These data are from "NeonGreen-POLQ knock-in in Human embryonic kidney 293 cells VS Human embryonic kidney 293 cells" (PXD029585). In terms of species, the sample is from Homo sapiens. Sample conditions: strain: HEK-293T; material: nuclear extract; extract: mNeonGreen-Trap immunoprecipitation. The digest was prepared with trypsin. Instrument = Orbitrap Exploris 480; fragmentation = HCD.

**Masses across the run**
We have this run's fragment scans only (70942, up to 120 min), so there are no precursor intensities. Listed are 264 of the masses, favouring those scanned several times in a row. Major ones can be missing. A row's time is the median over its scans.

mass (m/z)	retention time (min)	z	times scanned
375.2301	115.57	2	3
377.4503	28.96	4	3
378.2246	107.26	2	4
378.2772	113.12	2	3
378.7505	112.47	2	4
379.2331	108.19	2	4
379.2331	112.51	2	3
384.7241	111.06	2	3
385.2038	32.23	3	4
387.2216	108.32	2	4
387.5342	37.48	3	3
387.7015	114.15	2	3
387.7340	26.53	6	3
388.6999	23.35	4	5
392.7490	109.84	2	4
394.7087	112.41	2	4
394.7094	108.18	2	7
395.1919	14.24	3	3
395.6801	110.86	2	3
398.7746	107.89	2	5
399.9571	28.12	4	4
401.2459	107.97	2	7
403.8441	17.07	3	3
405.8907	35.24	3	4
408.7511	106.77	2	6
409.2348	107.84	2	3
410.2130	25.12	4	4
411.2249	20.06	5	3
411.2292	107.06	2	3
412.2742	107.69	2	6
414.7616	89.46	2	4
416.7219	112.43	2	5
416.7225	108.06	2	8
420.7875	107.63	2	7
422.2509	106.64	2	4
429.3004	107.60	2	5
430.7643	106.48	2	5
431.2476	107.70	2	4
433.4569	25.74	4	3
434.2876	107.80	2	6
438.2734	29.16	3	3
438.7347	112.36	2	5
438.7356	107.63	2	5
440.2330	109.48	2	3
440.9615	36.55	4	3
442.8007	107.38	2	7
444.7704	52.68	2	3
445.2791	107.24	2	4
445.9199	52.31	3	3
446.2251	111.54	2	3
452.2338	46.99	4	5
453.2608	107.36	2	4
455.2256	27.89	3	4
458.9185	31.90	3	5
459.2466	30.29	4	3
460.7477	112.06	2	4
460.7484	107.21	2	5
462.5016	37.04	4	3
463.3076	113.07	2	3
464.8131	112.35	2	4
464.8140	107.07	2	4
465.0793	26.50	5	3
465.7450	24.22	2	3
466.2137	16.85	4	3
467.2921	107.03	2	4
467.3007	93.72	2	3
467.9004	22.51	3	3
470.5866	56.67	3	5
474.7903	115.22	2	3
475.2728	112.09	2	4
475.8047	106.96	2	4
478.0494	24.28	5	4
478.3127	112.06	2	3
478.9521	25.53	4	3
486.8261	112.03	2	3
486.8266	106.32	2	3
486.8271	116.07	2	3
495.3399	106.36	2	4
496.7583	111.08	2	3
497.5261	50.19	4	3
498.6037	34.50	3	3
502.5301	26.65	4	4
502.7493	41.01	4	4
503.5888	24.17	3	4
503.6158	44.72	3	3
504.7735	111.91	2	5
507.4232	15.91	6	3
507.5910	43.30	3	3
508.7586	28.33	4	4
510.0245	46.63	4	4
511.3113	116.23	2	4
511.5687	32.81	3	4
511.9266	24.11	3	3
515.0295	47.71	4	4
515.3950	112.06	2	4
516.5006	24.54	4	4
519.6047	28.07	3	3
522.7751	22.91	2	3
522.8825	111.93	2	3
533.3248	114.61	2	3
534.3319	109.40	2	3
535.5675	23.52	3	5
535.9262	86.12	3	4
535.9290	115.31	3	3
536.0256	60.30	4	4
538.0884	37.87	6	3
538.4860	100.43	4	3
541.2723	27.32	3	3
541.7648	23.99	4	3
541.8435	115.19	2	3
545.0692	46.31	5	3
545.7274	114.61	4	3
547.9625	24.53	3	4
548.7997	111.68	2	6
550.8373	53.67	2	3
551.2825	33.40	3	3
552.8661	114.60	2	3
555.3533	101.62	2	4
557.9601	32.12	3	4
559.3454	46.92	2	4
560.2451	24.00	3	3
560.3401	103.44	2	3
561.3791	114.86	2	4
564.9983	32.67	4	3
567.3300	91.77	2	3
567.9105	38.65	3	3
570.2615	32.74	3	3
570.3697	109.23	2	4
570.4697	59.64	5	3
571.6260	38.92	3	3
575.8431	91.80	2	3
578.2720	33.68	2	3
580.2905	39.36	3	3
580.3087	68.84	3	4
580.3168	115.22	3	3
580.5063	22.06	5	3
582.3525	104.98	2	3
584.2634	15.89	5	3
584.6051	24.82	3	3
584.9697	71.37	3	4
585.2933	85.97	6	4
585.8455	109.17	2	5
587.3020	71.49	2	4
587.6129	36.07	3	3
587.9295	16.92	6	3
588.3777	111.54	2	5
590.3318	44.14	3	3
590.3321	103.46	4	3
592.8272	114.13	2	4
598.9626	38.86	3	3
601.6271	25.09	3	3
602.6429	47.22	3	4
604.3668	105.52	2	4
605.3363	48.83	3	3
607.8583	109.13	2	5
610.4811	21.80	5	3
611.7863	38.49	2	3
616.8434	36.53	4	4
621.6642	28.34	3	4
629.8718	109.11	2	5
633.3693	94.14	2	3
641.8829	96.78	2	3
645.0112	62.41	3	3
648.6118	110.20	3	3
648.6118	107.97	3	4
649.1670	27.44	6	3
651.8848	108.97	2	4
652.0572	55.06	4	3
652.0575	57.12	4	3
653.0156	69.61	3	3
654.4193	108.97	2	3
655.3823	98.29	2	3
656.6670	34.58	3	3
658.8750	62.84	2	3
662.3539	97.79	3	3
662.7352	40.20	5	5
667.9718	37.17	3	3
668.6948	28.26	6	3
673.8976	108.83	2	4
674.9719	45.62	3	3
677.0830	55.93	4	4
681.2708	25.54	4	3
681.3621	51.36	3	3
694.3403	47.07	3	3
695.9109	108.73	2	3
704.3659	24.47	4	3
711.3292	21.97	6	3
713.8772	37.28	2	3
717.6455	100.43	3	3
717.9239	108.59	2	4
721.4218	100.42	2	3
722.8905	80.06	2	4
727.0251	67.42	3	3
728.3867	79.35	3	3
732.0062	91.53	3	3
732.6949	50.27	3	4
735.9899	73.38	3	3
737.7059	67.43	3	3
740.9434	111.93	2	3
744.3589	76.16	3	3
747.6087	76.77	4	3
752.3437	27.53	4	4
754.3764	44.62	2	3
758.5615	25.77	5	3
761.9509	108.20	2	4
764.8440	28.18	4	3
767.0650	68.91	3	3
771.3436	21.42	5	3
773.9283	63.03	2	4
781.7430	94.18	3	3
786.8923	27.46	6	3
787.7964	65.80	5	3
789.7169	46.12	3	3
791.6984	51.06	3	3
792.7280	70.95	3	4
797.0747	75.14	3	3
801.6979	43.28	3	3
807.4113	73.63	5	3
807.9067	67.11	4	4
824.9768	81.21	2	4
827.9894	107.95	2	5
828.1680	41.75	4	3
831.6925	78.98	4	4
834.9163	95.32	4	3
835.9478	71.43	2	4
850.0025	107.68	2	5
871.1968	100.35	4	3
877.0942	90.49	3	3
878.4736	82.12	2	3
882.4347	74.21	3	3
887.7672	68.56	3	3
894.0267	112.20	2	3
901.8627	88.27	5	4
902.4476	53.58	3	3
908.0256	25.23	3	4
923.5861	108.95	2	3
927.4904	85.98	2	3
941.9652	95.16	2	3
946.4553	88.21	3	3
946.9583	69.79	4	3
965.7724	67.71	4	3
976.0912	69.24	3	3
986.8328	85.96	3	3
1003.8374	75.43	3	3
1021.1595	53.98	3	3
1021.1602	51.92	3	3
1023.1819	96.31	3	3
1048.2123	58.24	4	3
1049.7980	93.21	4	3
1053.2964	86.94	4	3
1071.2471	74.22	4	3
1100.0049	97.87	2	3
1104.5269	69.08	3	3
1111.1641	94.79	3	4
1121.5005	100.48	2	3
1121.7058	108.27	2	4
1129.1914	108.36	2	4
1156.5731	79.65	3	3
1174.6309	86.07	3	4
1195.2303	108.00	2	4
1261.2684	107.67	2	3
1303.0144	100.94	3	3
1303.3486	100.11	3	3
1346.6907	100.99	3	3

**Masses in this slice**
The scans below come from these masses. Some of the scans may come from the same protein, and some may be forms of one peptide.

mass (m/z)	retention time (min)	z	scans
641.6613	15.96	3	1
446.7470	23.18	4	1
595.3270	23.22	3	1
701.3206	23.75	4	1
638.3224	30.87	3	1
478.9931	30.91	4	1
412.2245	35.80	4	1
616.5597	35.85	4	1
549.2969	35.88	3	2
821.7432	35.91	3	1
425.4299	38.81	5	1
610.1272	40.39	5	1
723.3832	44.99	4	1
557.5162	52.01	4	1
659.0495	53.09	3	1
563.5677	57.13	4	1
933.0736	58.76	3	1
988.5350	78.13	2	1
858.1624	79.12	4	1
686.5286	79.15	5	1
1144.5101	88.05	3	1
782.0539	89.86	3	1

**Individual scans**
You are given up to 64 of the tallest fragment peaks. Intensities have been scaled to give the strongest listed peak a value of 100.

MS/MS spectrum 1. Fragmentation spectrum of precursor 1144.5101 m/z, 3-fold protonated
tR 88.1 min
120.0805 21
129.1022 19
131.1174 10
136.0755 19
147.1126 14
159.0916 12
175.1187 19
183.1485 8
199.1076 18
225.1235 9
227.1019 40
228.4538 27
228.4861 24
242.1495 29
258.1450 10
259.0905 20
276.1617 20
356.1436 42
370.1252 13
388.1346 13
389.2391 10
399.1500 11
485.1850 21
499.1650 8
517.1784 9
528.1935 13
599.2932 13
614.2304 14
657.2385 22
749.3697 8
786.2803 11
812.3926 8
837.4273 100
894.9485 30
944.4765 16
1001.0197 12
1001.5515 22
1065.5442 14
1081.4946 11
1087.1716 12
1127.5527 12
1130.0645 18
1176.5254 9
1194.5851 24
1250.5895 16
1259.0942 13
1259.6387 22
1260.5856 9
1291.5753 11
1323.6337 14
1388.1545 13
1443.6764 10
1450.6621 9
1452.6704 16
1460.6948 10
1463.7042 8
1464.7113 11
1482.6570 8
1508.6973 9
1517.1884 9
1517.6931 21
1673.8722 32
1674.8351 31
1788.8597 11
Peak annotations: 147.1126 [y1+], 389.2391 [y3+], 1463.7042 [y12+], 1673.8722 [y14+], 837.4273 [y14++], 1788.8597 [y15+], 894.9485 [y15++], 944.4765 [y16++], 1001.0197 [y17++], 1065.5442 [y18++], 1130.0645 [y19++], 1194.5851 [y20++], 1259.0942 [y21++], 1323.6337 [y22++], 1388.1545 [y23++], 1452.6704 [y24++], 1517.1884 [y25++], 399.1500 [b4+], 528.1935 [b5+], 657.2385 [b6+], 786.2803 [b7+], 129.1022 [y1-H2O+], 258.1450 [y2-H2O+], 1250.5895 [y21-NH3++], 1443.6764 [y24-H2O++], 1508.6973 [y25-NH3++], 199.1076 [internal-PE-CO], 227.1019 [internal-PE], 242.1495 [internal-QL], 259.0905 [internal-EE], 356.1436 [internal-PEE], 370.1252 [internal-EEE-H2O], 388.1346 [internal-EEE], 485.1850 [internal-PEEE], 517.1784 [internal-EEEE], 614.2304 [internal-PEEEE], 1464.7113 [y12+ M+1], 1517.6931 [y25++ M+1]
Top hit: GDPEEEEEEEEELVDPLTTVREQCEQLEK (99%)
Source protein: Cytochrome b-c1 complex subunit 6, mitochondrial (UQCRH, P07919) (or a close relative)

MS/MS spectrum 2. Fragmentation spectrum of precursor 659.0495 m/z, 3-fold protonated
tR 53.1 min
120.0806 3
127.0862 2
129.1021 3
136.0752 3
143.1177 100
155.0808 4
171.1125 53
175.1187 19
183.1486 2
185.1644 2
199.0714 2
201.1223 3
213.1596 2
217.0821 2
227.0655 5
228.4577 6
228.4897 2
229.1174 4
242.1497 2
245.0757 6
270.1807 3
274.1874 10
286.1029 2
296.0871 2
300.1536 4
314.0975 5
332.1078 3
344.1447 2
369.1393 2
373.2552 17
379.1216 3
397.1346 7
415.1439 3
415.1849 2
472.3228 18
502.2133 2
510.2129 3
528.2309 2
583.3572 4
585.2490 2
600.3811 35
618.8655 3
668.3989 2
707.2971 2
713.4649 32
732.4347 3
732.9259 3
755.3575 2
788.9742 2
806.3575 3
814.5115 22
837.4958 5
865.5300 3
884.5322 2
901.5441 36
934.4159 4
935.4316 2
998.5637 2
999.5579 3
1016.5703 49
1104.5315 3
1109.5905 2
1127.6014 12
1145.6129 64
Peak annotations: no assignments
Top hit: no confident match
Several fragments fit a peptide of similar m/z: AVEDSTLQVVVR (2+), giving 171.1125 [b2+], 175.1187 [y1+], 274.1874 [y2+], 300.1536 [b3+], 373.2552 [y3+], 415.1849 [b4+], 472.3228 [y4+], 502.2133 [b5+], 600.3811 [y5+], 713.4649 [y6+], 814.5115 [y7+], 901.5441 [y8+], 1016.5703 [y9+], 1145.6129 [y10+]

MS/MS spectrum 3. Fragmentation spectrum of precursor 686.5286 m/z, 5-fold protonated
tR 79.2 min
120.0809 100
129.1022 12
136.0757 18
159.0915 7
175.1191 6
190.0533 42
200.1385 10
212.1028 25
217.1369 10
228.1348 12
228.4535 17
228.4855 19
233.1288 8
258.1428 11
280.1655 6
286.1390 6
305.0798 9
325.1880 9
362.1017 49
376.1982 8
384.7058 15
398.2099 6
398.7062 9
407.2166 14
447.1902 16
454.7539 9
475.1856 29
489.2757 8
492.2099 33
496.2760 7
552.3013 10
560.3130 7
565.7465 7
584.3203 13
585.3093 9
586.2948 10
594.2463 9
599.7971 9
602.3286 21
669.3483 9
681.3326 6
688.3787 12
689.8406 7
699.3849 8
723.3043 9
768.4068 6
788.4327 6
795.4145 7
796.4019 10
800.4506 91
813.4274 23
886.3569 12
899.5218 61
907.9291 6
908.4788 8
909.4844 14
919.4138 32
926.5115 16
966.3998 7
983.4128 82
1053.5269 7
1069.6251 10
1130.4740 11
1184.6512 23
Peak annotations: 175.1191 [y1+], 689.8406 [y10++], 552.3013 [b5+], 599.7971 [y9-NH3++], 681.3326 [y10-NH3++], 136.0757 [immonium Y], 159.0915 [immonium W]
Top hit: MGIHIPEKDASWELEENAYQELLQHYER (60%)
Source protein: G2/M phase-specific E3 ubiquitin-protein ligase (G2E3, Q7L622), if the peptide is right

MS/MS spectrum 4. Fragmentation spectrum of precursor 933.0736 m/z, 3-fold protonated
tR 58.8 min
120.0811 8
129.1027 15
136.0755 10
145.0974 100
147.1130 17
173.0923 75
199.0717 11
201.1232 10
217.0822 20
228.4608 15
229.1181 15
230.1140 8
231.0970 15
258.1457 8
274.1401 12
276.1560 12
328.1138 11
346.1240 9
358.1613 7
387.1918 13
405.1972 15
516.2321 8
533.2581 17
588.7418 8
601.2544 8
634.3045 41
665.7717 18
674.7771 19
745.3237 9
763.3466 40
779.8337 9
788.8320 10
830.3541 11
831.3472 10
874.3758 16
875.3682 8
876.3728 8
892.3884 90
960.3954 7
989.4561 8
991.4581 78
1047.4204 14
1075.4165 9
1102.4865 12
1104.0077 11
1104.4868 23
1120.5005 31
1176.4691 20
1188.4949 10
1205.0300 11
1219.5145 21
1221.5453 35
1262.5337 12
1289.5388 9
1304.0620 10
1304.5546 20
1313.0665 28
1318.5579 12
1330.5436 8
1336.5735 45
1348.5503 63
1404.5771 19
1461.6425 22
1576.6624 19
Peak annotations: 147.1130 [y1+], 276.1560 [y2+], 405.1972 [y3+], 533.2581 [y4+], 634.3045 [y5+], 763.3466 [y6+], 892.3884 [y7+], 991.4581 [y8+], 1120.5005 [y9+], 1221.5453 [y10+], 1336.5735 [y11+], 1104.0077 [y18++], 1205.0300 [y20++], 1262.5337 [y21++], 1313.0665 [y22++], 173.0923 [b2+], 274.1401 [b3+], 876.3728 [b8+], 989.4561 [b9+], 1104.4868 [b10+], 1219.5145 [b11+], 1348.5503 [b12+], 674.7771 [b12++], 1461.6425 [b13+], 1576.6624 [b14+], 788.8320 [b14++], 129.1027 [y1-H2O+], 258.1457 [y2-H2O+], 387.1918 [y3-H2O+], 516.2321 [y4-NH3+], 874.3758 [y7-H2O+], 875.3682 [y7-NH3+], 1102.4865 [y9-H2O+], 1318.5579 [y11-H2O+], 1304.0620 [y22-H2O++], 1304.5546 [y22-NH3++], 601.2544 [b11-H2O++], 1330.5436 [b12-H2O+], 665.7717 [b12-H2O++], 779.8337 [b14-H2O++], 830.3541 [b15-H2O++], 1188.4949 [b21-NH3++], 145.0974 [a2+], 199.0717 [internal-TD-H2O], 201.1232 [internal-ID-CO], 217.0822 [internal-TD], 229.1181 [internal-ID], 230.1140 [internal-TQ], 231.0970 [internal-TE], 328.1138 [internal-DTE-H2O], 346.1240 [internal-DTE], 358.1613 [internal-DEI]
Top hit: TATDSDERIDDEIDTEVEETQEEK (99%)
Source protein: Zinc finger CCCH domain-containing protein 8 (ZC3H8, Q8N5P1)

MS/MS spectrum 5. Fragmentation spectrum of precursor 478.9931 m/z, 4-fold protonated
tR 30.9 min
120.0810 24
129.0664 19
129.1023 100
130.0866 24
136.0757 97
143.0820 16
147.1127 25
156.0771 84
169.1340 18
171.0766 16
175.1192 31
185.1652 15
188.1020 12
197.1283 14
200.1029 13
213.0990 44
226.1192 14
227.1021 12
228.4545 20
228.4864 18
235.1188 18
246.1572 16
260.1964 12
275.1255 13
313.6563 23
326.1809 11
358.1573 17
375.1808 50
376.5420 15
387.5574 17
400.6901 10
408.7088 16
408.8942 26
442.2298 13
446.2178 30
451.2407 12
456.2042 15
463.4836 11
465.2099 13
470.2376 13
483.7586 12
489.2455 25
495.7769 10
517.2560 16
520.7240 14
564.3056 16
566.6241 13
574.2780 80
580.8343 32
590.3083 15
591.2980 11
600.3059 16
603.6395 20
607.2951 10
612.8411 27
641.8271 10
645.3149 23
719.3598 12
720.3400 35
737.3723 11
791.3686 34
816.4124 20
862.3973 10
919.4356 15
Peak annotations: 156.0771 [y1+], 213.0990 [y2+], 326.1809 [y3+], 489.2455 [y4+], 313.6563 [y5++], 400.6901 [y7++], 465.2099 [y8++], 566.6241 [y14+++], 600.3059 [y15+++], 456.2042 [y8-H2O++], 520.7240 [y9-H2O++], 188.1020 [a2+], 136.0757 [immonium Y]
Top hit: NTLRLEKEESSHYIGH (99%)
Source protein: G2/M phase-specific E3 ubiquitin-protein ligase (G2E3, Q7L622)
Another precursor seems to contribute: TGRFEEAAGAAPCR (3+), giving 175.1192 [y1+], 375.1808 [y3+], 446.2178 [y4+], 517.2560 [y5+], 574.2780 [y6+], 645.3149 [y7+], 791.3686 [b7+]

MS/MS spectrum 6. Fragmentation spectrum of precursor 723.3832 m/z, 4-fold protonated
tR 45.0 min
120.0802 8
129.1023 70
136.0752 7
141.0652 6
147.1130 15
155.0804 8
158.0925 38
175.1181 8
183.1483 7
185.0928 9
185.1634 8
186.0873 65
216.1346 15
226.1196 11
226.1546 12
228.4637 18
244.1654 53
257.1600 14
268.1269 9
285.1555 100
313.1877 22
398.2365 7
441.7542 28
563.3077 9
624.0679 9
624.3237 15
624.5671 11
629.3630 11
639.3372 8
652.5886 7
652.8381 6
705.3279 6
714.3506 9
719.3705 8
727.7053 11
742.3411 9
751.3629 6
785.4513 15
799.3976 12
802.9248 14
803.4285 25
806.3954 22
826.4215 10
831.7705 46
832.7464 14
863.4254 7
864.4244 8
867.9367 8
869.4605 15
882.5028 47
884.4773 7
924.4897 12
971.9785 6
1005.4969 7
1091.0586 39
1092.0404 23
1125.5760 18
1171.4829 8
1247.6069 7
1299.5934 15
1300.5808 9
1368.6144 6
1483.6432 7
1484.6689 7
Peak annotations: 147.1130 [y1+], 244.1654 [y2+], 629.3630 [y6+], 785.4513 [y8+], 882.5028 [y9+], 441.7542 [y9++], 563.3077 [y11++], 1091.0586 [y20++], 727.7053 [y20+++], 831.7705 [y23+++], 869.4605 [y24+++], 186.0873 [b2+], 285.1555 [b3+], 398.2365 [b4+], 129.1023 [y1-H2O+], 226.1546 [y2-H2O+], 268.1269 [b3-NH3+], 158.0925 [a2+], 257.1600 [a3+], 155.0804 [internal-PG], 185.0928 [internal-PS], 216.1346 [internal-SK], 313.1877 [internal-PSK]
Top hit: NAVLPSKPLQDREAMDDKPGVSGQLPK (90%)
Source protein: Zinc finger and BTB domain-containing protein 21 (ZBTB21, Q9ULJ3)

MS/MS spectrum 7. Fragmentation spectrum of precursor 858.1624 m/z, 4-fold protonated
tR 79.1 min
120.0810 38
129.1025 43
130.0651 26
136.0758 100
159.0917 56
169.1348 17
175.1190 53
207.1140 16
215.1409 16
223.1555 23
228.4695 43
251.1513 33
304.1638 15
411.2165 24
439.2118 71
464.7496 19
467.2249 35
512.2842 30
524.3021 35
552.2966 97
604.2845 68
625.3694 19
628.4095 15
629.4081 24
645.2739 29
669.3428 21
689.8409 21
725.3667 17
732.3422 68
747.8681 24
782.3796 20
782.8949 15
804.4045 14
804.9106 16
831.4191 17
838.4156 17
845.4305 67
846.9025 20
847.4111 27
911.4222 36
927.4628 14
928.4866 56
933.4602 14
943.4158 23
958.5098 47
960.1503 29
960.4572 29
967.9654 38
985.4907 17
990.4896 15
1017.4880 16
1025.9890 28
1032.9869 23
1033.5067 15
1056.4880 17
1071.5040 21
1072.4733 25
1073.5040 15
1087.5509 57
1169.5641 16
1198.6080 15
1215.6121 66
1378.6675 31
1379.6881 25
Peak annotations: 175.1190 [y1+], 304.1638 [y2+], 467.2249 [y3+], 604.2845 [y4+], 732.3422 [y5+], 845.4305 [y6+], 958.5098 [y7+], 1087.5509 [y8+], 1215.6121 [y9+], 1378.6675 [y10+], 689.8409 [y10++], 725.3667 [y11++], 782.3796 [y12++], 846.9025 [y13++], 911.4222 [y14++], 967.9654 [y15++], 439.2118 [b4+], 552.2966 [b5+], 804.4045 [b14++], 1025.9890 [b18++], 411.2165 [a4+], 524.3021 [a5+], 223.1555 [internal-IH-CO], 251.1513 [internal-IH], 136.0758 [immonium Y], 159.0917 [immonium W], 804.9106 [b14++ M+1], 847.4111 [y13++ M+1]
Top hit: MGIHIPEKDASWELEENAYQELLQHYER selected as M+1 (99%)
Source protein: G2/M phase-specific E3 ubiquitin-protein ligase (G2E3, Q7L622)

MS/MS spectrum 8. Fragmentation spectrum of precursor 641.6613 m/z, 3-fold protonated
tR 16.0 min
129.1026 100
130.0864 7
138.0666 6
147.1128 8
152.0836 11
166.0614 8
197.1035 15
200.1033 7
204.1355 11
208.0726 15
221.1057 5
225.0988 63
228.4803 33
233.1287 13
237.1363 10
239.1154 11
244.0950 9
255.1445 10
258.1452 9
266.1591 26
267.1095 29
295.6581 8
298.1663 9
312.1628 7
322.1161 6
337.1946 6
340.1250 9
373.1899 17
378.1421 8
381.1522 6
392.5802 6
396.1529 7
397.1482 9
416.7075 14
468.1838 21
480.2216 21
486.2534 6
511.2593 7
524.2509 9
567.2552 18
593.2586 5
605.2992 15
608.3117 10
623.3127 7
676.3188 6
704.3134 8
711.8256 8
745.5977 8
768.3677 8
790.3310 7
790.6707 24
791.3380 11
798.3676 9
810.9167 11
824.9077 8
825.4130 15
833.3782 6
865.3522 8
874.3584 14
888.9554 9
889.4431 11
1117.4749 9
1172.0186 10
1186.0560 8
Peak annotations: no assignments
Top hit: no reliable match

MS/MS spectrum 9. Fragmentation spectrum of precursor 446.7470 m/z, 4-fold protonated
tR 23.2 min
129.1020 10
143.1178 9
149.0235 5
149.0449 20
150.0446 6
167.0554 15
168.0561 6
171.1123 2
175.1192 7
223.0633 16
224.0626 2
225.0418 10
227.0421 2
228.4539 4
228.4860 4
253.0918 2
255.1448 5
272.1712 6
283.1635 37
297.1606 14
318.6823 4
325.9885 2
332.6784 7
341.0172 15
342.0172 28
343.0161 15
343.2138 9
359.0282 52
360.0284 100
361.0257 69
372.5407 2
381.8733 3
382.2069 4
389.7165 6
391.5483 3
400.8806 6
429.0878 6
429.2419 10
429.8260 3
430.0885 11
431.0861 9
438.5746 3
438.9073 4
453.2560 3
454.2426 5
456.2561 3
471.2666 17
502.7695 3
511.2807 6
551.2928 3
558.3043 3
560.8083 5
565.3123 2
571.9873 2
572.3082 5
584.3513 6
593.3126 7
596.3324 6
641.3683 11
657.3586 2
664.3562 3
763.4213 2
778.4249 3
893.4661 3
Peak annotations: 175.1192 [y1+], 664.3562 [y5+], 332.6784 [y5++], 763.4213 [y6+], 511.2807 [b9++], 560.8083 [b10++], 778.4249 [y13-H2O++], 502.7695 [b9-NH3++]
Top hit: LPLHAFLDNVGWFVR (60%)
Source protein: Uncharacterized membrane protein C3orf80 (C3orf80, F5H4A9), if the peptide is right

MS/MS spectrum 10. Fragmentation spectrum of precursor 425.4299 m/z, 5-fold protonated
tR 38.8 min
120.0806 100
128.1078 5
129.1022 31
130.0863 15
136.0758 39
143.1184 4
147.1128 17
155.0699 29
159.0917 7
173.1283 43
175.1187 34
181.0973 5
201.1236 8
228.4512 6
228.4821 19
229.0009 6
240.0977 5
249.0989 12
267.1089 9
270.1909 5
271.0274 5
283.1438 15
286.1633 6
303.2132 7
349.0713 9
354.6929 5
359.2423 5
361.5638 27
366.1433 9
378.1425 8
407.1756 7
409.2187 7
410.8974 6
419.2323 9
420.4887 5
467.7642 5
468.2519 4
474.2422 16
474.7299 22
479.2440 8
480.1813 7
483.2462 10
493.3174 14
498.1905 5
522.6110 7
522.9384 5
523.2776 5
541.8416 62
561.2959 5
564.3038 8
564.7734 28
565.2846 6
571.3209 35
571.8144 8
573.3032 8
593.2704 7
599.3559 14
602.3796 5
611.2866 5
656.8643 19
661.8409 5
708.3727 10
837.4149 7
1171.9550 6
Peak annotations: 175.1187 [y1+], 303.2132 [y2+], 493.3174 [y8++], 541.8416 [y9++], 361.5638 [y9+++], 599.3559 [y10++], 656.8643 [y11++], 201.1236 [b2+], 593.2704 [b6-H2O+], 173.1283 [a2+], 708.3727 [parent+++]
Top hit: SLEHSGSLDDPNRISLVKR (90%)
Source protein: Zinc finger and BTB domain-containing protein 21 (ZBTB21, Q9ULJ3)

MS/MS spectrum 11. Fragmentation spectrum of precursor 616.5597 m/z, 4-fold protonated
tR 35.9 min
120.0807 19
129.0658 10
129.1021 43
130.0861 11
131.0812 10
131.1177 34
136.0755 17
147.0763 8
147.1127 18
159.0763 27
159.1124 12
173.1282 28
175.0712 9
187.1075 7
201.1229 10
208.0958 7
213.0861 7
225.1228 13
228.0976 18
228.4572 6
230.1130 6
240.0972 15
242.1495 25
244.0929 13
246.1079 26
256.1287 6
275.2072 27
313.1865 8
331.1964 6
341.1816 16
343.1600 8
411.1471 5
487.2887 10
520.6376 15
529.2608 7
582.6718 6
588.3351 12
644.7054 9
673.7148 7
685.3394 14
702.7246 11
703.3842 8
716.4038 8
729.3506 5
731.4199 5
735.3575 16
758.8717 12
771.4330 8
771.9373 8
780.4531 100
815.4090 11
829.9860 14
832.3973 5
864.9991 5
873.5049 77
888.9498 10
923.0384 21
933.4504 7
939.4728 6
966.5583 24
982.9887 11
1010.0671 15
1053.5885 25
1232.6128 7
Peak annotations: 147.1127 [y1+], 275.2072 [y2+], 487.2887 [y4+], 588.3351 [y5+], 832.3973 [y7+], 933.4504 [y8+], 1232.6128 [y11+], 685.3394 [y12++], 758.8717 [y13++], 815.4090 [y14++], 888.9498 [y15++], 939.4728 [y16++], 982.9887 [y17++], 242.1495 [b2+], 129.1021 [y1-H2O+], 130.0861 [y1-NH3+], 187.1075 [y3-NH3++], 225.1228 [b2-NH3+], 341.1816 [internal-PDK], 120.0807 [immonium F]
Top hit: LQQESTFLFHGNKTEDTPDKK (99%)
Source protein: Nuclear pore complex protein Nup50 (NUP50, Q9UKX7)

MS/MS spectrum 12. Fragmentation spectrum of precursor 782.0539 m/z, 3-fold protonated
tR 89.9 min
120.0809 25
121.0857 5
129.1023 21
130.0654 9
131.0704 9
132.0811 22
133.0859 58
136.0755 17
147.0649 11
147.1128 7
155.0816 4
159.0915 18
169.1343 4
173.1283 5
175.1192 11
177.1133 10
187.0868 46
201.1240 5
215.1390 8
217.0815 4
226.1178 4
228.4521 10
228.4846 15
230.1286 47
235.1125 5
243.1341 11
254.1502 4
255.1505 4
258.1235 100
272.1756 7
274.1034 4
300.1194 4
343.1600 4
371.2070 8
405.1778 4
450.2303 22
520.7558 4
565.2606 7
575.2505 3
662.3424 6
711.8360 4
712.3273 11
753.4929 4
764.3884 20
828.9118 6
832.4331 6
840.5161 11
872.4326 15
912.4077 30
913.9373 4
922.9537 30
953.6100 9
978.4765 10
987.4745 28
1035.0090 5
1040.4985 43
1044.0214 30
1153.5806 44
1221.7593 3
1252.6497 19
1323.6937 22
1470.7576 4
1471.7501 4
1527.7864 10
Peak annotations: 175.1192 [y1+], 450.2303 [y4+], 565.2606 [y5+], 712.3273 [y6+], 912.4077 [y8+], 1040.4985 [y9+], 520.7558 [y9++], 1153.5806 [y10+], 1252.6497 [y11+], 1323.6937 [y12+], 662.3424 [y12++], 1470.7576 [y13+], 1527.7864 [y14+], 764.3884 [y14++], 828.9118 [y15++], 872.4326 [y16++], 922.9537 [y17++], 987.4745 [y18++], 1044.0214 [y19++], 258.1235 [b2+], 371.2070 [b3+], 913.9373 [y17-H2O++], 978.4765 [y18-H2O++], 1035.0090 [y19-H2O++], 230.1286 [a2+], 215.1390 [internal-LE-CO], 217.0815 [internal-SE], 243.1341 [internal-LE], 274.1034 [internal-SEG], 405.1778 [internal-EGFA], 120.0809 [immonium F], 159.0915 [immonium W], 121.0857 [immonium F M+1], 1471.7501 [y13+ M+1]
Top hit: AWLETSEGFAVIKEAFDSTSR (99%)
Source protein: 3-hydroxy-3-methylglutaryl-coenzyme A reductase (HMGCR, P04035)

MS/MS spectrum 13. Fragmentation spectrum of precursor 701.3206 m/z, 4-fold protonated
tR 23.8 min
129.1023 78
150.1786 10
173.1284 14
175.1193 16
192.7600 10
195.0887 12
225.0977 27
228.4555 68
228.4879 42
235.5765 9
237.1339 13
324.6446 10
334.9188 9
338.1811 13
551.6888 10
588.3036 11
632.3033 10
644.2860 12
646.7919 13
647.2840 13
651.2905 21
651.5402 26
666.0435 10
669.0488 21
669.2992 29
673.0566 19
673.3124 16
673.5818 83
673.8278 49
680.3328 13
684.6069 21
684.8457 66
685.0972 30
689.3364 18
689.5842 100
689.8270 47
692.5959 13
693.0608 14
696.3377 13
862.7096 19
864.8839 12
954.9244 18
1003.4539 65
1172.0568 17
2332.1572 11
Peak annotations: no assignments
Top hit: no confident match

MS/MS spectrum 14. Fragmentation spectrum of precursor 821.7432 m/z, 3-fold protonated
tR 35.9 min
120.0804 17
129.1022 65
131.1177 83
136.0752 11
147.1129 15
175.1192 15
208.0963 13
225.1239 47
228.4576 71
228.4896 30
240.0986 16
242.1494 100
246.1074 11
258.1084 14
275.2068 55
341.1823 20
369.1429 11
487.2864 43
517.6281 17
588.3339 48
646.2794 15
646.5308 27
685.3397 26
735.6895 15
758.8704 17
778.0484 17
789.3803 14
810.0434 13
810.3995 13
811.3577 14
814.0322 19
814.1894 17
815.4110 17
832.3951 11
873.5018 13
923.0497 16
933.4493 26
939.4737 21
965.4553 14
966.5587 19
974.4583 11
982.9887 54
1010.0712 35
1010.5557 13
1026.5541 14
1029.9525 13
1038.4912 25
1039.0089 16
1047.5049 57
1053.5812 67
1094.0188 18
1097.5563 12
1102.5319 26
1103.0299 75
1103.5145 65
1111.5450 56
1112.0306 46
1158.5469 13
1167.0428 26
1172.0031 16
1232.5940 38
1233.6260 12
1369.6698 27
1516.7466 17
The same neutral mass as scan 11, at another charge and at about the same time. The peaks in common include that scan's y7+, y8+, y11+, y12++, y13++, y14++, y16++ and y17++.
Peak annotations: 147.1129 [y1+], 275.2068 [y2+], 487.2864 [y4+], 588.3339 [y5+], 832.3951 [y7+], 933.4493 [y8+], 1232.5940 [y11+], 1369.6698 [y12+], 685.3397 [y12++], 1516.7466 [y13+], 758.8704 [y13++], 815.4110 [y14++], 939.4737 [y16++], 982.9887 [y17++], 1047.5049 [y18++], 1111.5450 [y19++], 242.1494 [b2+], 129.1022 [y1-H2O+], 1158.5469 [y10-NH3+], 974.4583 [y17-NH3++], 1038.4912 [y18-H2O++], 1039.0089 [y18-NH3++], 1102.5319 [y19-H2O++], 1103.0299 [y19-NH3++], 1167.0428 [y20-NH3++], 225.1239 [b2-NH3+], 240.0986 [internal-QE-H2O], 258.1084 [internal-QE], 341.1823 [internal-PDK], 120.0804 [immonium F]
Top hit: LQQESTFLFHGNKTEDTPDKK (99%)
Source protein: Nuclear pore complex protein Nup50 (NUP50, Q9UKX7)

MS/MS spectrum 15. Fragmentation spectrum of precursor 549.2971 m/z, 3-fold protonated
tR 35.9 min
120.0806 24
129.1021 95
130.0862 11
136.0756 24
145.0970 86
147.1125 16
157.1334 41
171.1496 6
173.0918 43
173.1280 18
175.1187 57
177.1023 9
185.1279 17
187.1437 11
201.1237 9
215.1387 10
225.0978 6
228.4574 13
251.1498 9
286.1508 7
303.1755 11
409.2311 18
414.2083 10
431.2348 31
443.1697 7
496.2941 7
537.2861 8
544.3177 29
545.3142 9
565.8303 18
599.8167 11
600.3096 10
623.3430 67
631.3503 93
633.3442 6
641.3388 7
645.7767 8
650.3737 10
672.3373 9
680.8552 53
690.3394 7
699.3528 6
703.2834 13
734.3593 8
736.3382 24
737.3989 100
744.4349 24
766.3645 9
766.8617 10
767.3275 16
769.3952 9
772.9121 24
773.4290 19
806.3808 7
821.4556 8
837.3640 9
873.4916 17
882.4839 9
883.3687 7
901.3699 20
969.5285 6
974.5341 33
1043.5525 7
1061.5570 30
Peak annotations: 175.1187 [y1+], 409.2311 [y3+], 537.2861 [y4+], 650.3737 [y5+], 565.8303 [y9++], 623.3430 [y10++], 680.8552 [y11++], 737.3989 [y12++], 772.9121 [y13++], 173.0918 [b2+], 672.3373 [b6+], 633.3442 [y5-NH3+], 145.0970 [a2+]
Top hit: TALDDRPQVLQPHR (99%)
Source protein: Zinc finger and BTB domain-containing protein 21 (ZBTB21, Q9ULJ3)
Another precursor seems to contribute: LADM(ox)HSTEISLQQR (3+), giving 185.1279 [b2+], 303.1755 [y2+], 431.2348 [y3+], 544.3177 [y4+], 631.3503 [y5+], 744.4349 [y6+], 901.3699 [b8+], 1061.5570 [y9+]

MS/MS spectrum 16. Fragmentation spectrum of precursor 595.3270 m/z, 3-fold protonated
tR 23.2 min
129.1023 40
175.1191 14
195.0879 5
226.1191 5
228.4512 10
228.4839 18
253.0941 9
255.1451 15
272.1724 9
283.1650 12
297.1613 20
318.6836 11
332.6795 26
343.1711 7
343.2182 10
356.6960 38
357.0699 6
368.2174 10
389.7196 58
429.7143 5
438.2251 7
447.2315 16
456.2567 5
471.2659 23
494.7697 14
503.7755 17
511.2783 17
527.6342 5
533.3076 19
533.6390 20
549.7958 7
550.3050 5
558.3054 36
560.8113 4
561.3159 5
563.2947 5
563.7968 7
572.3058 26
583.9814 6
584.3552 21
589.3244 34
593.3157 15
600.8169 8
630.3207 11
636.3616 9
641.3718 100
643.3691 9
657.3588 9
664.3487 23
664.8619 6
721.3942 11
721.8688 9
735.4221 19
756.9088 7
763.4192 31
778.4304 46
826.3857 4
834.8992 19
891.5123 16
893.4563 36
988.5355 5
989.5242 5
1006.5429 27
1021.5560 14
Peak annotations: 175.1191 [y1+], 664.3487 [y5+], 332.6795 [y5++], 763.4192 [y6+], 1021.5560 [b9+], 511.2783 [b9++], 560.8113 [b10++], 589.3244 [b11++], 721.8688 [y12-H2O++], 561.3159 [b10++ M+1]
Top hit: LPLHAFLDNVGWFVR (90%)
Source protein: Uncharacterized membrane protein C3orf80 (C3orf80, F5H4A9)

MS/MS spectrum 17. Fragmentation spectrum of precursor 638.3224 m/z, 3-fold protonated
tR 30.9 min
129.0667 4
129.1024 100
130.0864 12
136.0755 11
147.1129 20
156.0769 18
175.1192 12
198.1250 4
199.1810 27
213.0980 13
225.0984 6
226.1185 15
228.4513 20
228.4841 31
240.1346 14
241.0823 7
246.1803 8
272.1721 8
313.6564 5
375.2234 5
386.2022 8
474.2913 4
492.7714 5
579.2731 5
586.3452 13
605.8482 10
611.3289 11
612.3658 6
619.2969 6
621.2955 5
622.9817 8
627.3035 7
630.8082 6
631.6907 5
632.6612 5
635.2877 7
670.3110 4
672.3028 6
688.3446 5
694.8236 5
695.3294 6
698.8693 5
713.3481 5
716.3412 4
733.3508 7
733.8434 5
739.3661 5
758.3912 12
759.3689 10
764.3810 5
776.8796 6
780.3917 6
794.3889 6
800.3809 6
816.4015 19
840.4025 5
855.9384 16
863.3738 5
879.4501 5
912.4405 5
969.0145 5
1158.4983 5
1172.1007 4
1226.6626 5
Same neutral mass as scan 5, in a different charge state and at about the same time. Shared peaks include that scan's y1+, y2+ and y5++.
Peak annotations: 156.0769 [y1+], 213.0980 [y2+], 313.6564 [y5++], 713.3481 [y6+], 800.3809 [y7+], 492.7714 [b8++], 794.3889 [b13++], 879.4501 [b15++], 695.3294 [y6-H2O+], 136.0755 [immonium Y]
Top hit: NTLRLEKEESSHYIGH (90%)
Source protein: G2/M phase-specific E3 ubiquitin-protein ligase (G2E3, Q7L622)

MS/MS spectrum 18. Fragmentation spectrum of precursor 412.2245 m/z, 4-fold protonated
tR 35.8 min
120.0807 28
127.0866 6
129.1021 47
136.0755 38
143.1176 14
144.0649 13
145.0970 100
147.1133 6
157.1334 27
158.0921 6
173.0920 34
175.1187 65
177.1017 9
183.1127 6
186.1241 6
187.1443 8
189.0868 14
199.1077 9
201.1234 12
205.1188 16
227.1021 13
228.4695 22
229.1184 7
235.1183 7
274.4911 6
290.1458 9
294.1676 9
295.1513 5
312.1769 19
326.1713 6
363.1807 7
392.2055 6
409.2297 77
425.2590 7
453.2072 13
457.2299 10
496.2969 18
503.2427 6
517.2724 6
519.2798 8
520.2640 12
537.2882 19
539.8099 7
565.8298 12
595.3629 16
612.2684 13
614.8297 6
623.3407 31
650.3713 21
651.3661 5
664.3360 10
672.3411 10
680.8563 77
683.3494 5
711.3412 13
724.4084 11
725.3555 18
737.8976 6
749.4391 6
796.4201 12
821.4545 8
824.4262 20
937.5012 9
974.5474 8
Same neutral mass as scan 15, at another charge and at about the same time. Shared peaks include scan 15's b2+, y1+, y3+, y4+, y5+, y9++, y10++ and y11++.
Peak annotations: 175.1187 [y1+], 312.1769 [y2+], 409.2297 [y3+], 205.1188 [y3++], 537.2882 [y4+], 650.3713 [y5+], 749.4391 [y6+], 974.5474 [y8+], 565.8298 [y9++], 623.3407 [y10++], 680.8563 [y11++], 173.0920 [b2+], 158.0921 [y1-NH3+], 294.1676 [y2-H2O+], 295.1513 [y2-NH3+], 392.2055 [y3-NH3+], 519.2798 [y4-H2O+], 520.2640 [y4-NH3+], 614.8297 [y10-NH3++], 145.0970 [a2+], 201.1234 [internal-LD-CO], 229.1184 [internal-LD], 235.1183 [internal-PH]
Top hit: TALDDRPQVLQPHR (99%)
Source protein: Zinc finger and BTB domain-containing protein 21 (ZBTB21, Q9ULJ3)
Another precursor seems to contribute: DTGKTPVEPEVAIHR (4+), giving 425.2590 [y3+], 496.2969 [y4+], 503.2427 [b5+], 595.3629 [y5+], 724.4084 [y6+]

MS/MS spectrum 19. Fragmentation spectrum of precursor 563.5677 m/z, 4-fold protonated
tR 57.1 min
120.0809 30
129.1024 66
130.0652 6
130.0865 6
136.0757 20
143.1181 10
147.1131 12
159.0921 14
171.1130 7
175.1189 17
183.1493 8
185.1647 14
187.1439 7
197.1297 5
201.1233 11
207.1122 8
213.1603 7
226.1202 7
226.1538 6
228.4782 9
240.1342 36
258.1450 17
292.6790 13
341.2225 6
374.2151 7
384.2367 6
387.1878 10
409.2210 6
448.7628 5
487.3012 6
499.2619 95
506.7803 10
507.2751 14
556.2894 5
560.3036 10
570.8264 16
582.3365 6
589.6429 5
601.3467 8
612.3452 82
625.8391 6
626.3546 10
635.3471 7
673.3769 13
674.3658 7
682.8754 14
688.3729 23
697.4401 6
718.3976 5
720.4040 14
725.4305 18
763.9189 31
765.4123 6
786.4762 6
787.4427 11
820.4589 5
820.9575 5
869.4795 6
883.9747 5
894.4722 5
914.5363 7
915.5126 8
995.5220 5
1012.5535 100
Peak annotations: 175.1189 [y1+], 374.2151 [y3+], 487.3012 [y4+], 601.3467 [y5+], 688.3729 [y6+], 787.4427 [y7+], 1012.5535 [y9+], 506.7803 [y9++], 570.8264 [y10++], 635.3471 [y11++], 720.4040 [y13++], 763.9189 [y14++], 820.4589 [y15++], 384.2367 [b3+], 499.2619 [b4+], 612.3452 [b5+], 725.4305 [b6+], 869.4795 [b8+], 995.5220 [y9-NH3+], 120.0809 [b2-NH3++], 697.4401 [a6+], 143.1181 [internal-GI-CO], 171.1130 [internal-GI], 201.1233 [internal-LS], 226.1202 [internal-PQ], 226.1538 [internal-KP], 240.1342 [internal-EK-H2O], 258.1450 [internal-EK], 387.1878 [internal-SGIE], 820.9575 [y15++ M+1]
Top hit: RVQDILSGIEKPQVSNIQAR (99%)
Source protein: Fibronectin type III domain-containing protein 3B (FNDC3B, Q53EP0)

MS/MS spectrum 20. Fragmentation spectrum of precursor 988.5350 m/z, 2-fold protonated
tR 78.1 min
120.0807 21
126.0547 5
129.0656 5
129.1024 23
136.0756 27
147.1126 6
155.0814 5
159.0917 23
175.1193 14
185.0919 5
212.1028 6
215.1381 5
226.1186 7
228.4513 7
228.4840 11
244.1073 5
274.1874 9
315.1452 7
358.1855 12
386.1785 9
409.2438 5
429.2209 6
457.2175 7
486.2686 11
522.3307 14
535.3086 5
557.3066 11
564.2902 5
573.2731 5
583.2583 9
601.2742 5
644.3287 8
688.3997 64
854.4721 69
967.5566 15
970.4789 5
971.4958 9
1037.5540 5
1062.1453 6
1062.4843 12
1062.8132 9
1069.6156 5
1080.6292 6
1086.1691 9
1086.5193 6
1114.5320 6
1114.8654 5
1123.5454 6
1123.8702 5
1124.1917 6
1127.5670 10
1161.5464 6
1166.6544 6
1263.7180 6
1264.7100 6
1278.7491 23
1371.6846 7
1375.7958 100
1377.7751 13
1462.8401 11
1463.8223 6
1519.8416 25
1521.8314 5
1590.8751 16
Peak annotations: 175.1193 [y1+], 557.3066 [y5+], 644.3287 [y6+], 854.4721 [y8+], 967.5566 [y9+], 1080.6292 [y10+], 1278.7491 [y12+], 1375.7958 [y13+], 688.3997 [y13++], 1462.8401 [y14+], 1519.8416 [y15+], 1590.8751 [y16+], 386.1785 [b4+], 457.2175 [b5+], 601.2742 [b7+], 583.2583 [b7-H2O+], 358.1855 [a4+], 429.2209 [a5+], 573.2731 [a7+], 129.0656 [internal-AG], 185.0919 [internal-SP], 215.1381 [internal-TL], 244.1073 [internal-GW], 315.1452 [internal-AGW], 409.2438 [internal-PPTL], 522.3307 [internal-PPTLL], 159.0917 [immonium W]
Top hit: AAGWAGSPPTLLPLSPTSPR (99%)
Source protein: Very-long-chain (3R)-3-hydroxyacyl-CoA dehydratase 1 (HACD1, B0YJ81)

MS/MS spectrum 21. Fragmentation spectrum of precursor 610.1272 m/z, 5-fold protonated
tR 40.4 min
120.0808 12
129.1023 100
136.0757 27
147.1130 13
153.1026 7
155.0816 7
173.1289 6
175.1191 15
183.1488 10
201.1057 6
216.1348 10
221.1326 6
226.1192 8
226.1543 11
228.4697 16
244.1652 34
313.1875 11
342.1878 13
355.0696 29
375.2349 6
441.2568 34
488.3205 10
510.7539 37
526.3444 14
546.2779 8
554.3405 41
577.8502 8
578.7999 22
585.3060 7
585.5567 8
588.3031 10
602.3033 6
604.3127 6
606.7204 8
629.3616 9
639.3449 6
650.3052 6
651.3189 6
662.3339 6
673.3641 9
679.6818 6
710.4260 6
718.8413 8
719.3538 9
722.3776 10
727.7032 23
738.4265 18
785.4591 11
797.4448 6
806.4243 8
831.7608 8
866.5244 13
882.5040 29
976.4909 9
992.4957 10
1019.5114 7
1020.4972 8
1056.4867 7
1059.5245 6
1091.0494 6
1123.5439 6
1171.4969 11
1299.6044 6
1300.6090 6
Compared with scan 6, the neutral mass is about 156.10 Da heavier. Recurring here: scan 6's y1+, y2+, y6+, y8+, y9+, y20++, y20+++ and y23+++. Moved by the same mass: scan 6's b2+ to 342.1878 (b3+ here), b3+ to 441.2568 (b4+ here), b4+ to 554.3405 (b5+ here).
Peak annotations: 147.1130 [y1+], 244.1652 [y2+], 629.3616 [y6+], 785.4591 [y8+], 882.5040 [y9+], 1091.0494 [y20++], 727.7032 [y20+++], 831.7608 [y23+++], 342.1878 [b3+], 441.2568 [b4+], 221.1326 [b4++], 554.3405 [b5+], 738.4265 [b7+], 866.5244 [b8+], 679.6818 [b18+++], 722.3776 [b19+++], 129.1023 [y1-H2O+], 226.1543 [y2-H2O+], 710.4260 [y7-H2O+], 526.3444 [a5+], 606.7204 [parent-NH3^5], 313.1875 [internal-PSK]
Top hit: RNAVLPSKPLQDREAMDDKPGVSGQLPK (90%)
Source protein: Zinc finger and BTB domain-containing protein 21 (ZBTB21, Q9ULJ3)

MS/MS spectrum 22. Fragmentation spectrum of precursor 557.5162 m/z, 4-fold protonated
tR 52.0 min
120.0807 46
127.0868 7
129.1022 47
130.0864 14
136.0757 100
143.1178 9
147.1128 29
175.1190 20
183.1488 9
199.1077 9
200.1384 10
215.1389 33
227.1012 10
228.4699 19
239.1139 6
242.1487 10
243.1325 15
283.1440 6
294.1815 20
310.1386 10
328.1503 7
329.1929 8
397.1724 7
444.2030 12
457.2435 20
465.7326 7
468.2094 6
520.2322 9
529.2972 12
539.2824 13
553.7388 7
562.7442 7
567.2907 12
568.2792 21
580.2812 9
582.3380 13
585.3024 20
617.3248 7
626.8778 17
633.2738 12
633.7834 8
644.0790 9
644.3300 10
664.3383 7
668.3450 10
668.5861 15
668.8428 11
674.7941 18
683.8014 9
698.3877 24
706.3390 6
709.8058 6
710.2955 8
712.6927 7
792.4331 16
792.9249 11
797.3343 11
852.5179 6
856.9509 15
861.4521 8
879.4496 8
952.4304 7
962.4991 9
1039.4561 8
Peak annotations: 147.1128 [y1+], 294.1815 [y2+], 457.2435 [y3+], 585.3024 [y4+], 698.3877 [y5+], 861.4521 [y6+], 962.4991 [y7+], 243.1325 [b2+], 952.4304 [b8+], 1039.4561 [b9+], 520.2322 [b9++], 633.2738 [b11++], 683.8014 [b12++], 129.1022 [y1-H2O+], 130.0864 [y1-NH3+], 567.2907 [y4-H2O+], 568.2792 [y4-NH3+], 468.2094 [b8-NH3++], 674.7941 [b12-H2O++], 215.1389 [a2+], 199.1077 [internal-PE-CO], 227.1012 [internal-PE], 242.1487 [internal-IQ], 310.1386 [internal-PET-H2O], 328.1503 [internal-PET], 120.0807 [immonium F], 136.0757 [immonium Y]
Top hit: LESGYHQHSPETYIQYFK (99%)
Source protein: Dual specificity protein phosphatase CDC14B (CDC14B, O60729) (or a close relative)

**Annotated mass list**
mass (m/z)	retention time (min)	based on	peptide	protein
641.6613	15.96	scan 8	not assigned	-
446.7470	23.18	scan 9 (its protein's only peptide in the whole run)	LPLHAFLDNVGWFVR (uncertain)	C3orf80, if the peptide is right (rests on one peptide)
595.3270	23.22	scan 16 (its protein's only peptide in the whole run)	LPLHAFLDNVGWFVR	C3orf80 (rests on one peptide)
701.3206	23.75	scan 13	not assigned	-
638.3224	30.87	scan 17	NTLRLEKEESSHYIGH	G2E3
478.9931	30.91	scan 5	NTLRLEKEESSHYIGH	G2E3
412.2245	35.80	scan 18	TALDDRPQVLQPHR	ZBTB21
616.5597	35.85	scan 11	LQQESTFLFHGNKTEDTPDKK	NUP50
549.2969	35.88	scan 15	TALDDRPQVLQPHR	ZBTB21
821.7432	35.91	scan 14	LQQESTFLFHGNKTEDTPDKK	NUP50
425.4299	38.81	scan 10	SLEHSGSLDDPNRISLVKR	ZBTB21
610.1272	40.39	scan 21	RNAVLPSKPLQDREAMDDKPGVSGQLPK	ZBTB21
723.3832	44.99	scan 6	NAVLPSKPLQDREAMDDKPGVSGQLPK	ZBTB21
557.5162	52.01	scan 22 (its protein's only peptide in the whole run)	LESGYHQHSPETYIQYFK	CDC14B (or a close relative) (rests on one peptide)
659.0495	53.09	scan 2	not assigned	-
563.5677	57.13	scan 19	RVQDILSGIEKPQVSNIQAR	FNDC3B
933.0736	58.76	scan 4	TATDSDERIDDEIDTEVEETQEEK	ZC3H8
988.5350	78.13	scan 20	AAGWAGSPPTLLPLSPTSPR	HACD1
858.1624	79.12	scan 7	MGIHIPEKDASWELEENAYQELLQHYER selected as M+1	G2E3
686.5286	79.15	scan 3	MGIHIPEKDASWELEENAYQELLQHYER (uncertain)	G2E3, if the peptide is right
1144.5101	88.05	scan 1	GDPEEEEEEEEELVDPLTTVREQCEQLEK	UQCRH (or a close relative)
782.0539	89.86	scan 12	AWLETSEGFAVIKEAFDSTSR	HMGCR

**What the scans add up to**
- Scans 5, 7 and 17: 2 peptides of G2/M phase-specific E3 ubiquitin-protein ligase (G2E3, Q7L622). These scans cover residues 205-232 and 691-706 of its 706 residues. Scan 3 may belong here too.
- Scans 6, 10, 15, 18 and 21: 4 peptides of Zinc finger and BTB domain-containing protein 21 (ZBTB21, Q9ULJ3). These scans cover residues 219-264 and 393-406 of its 1066 residues.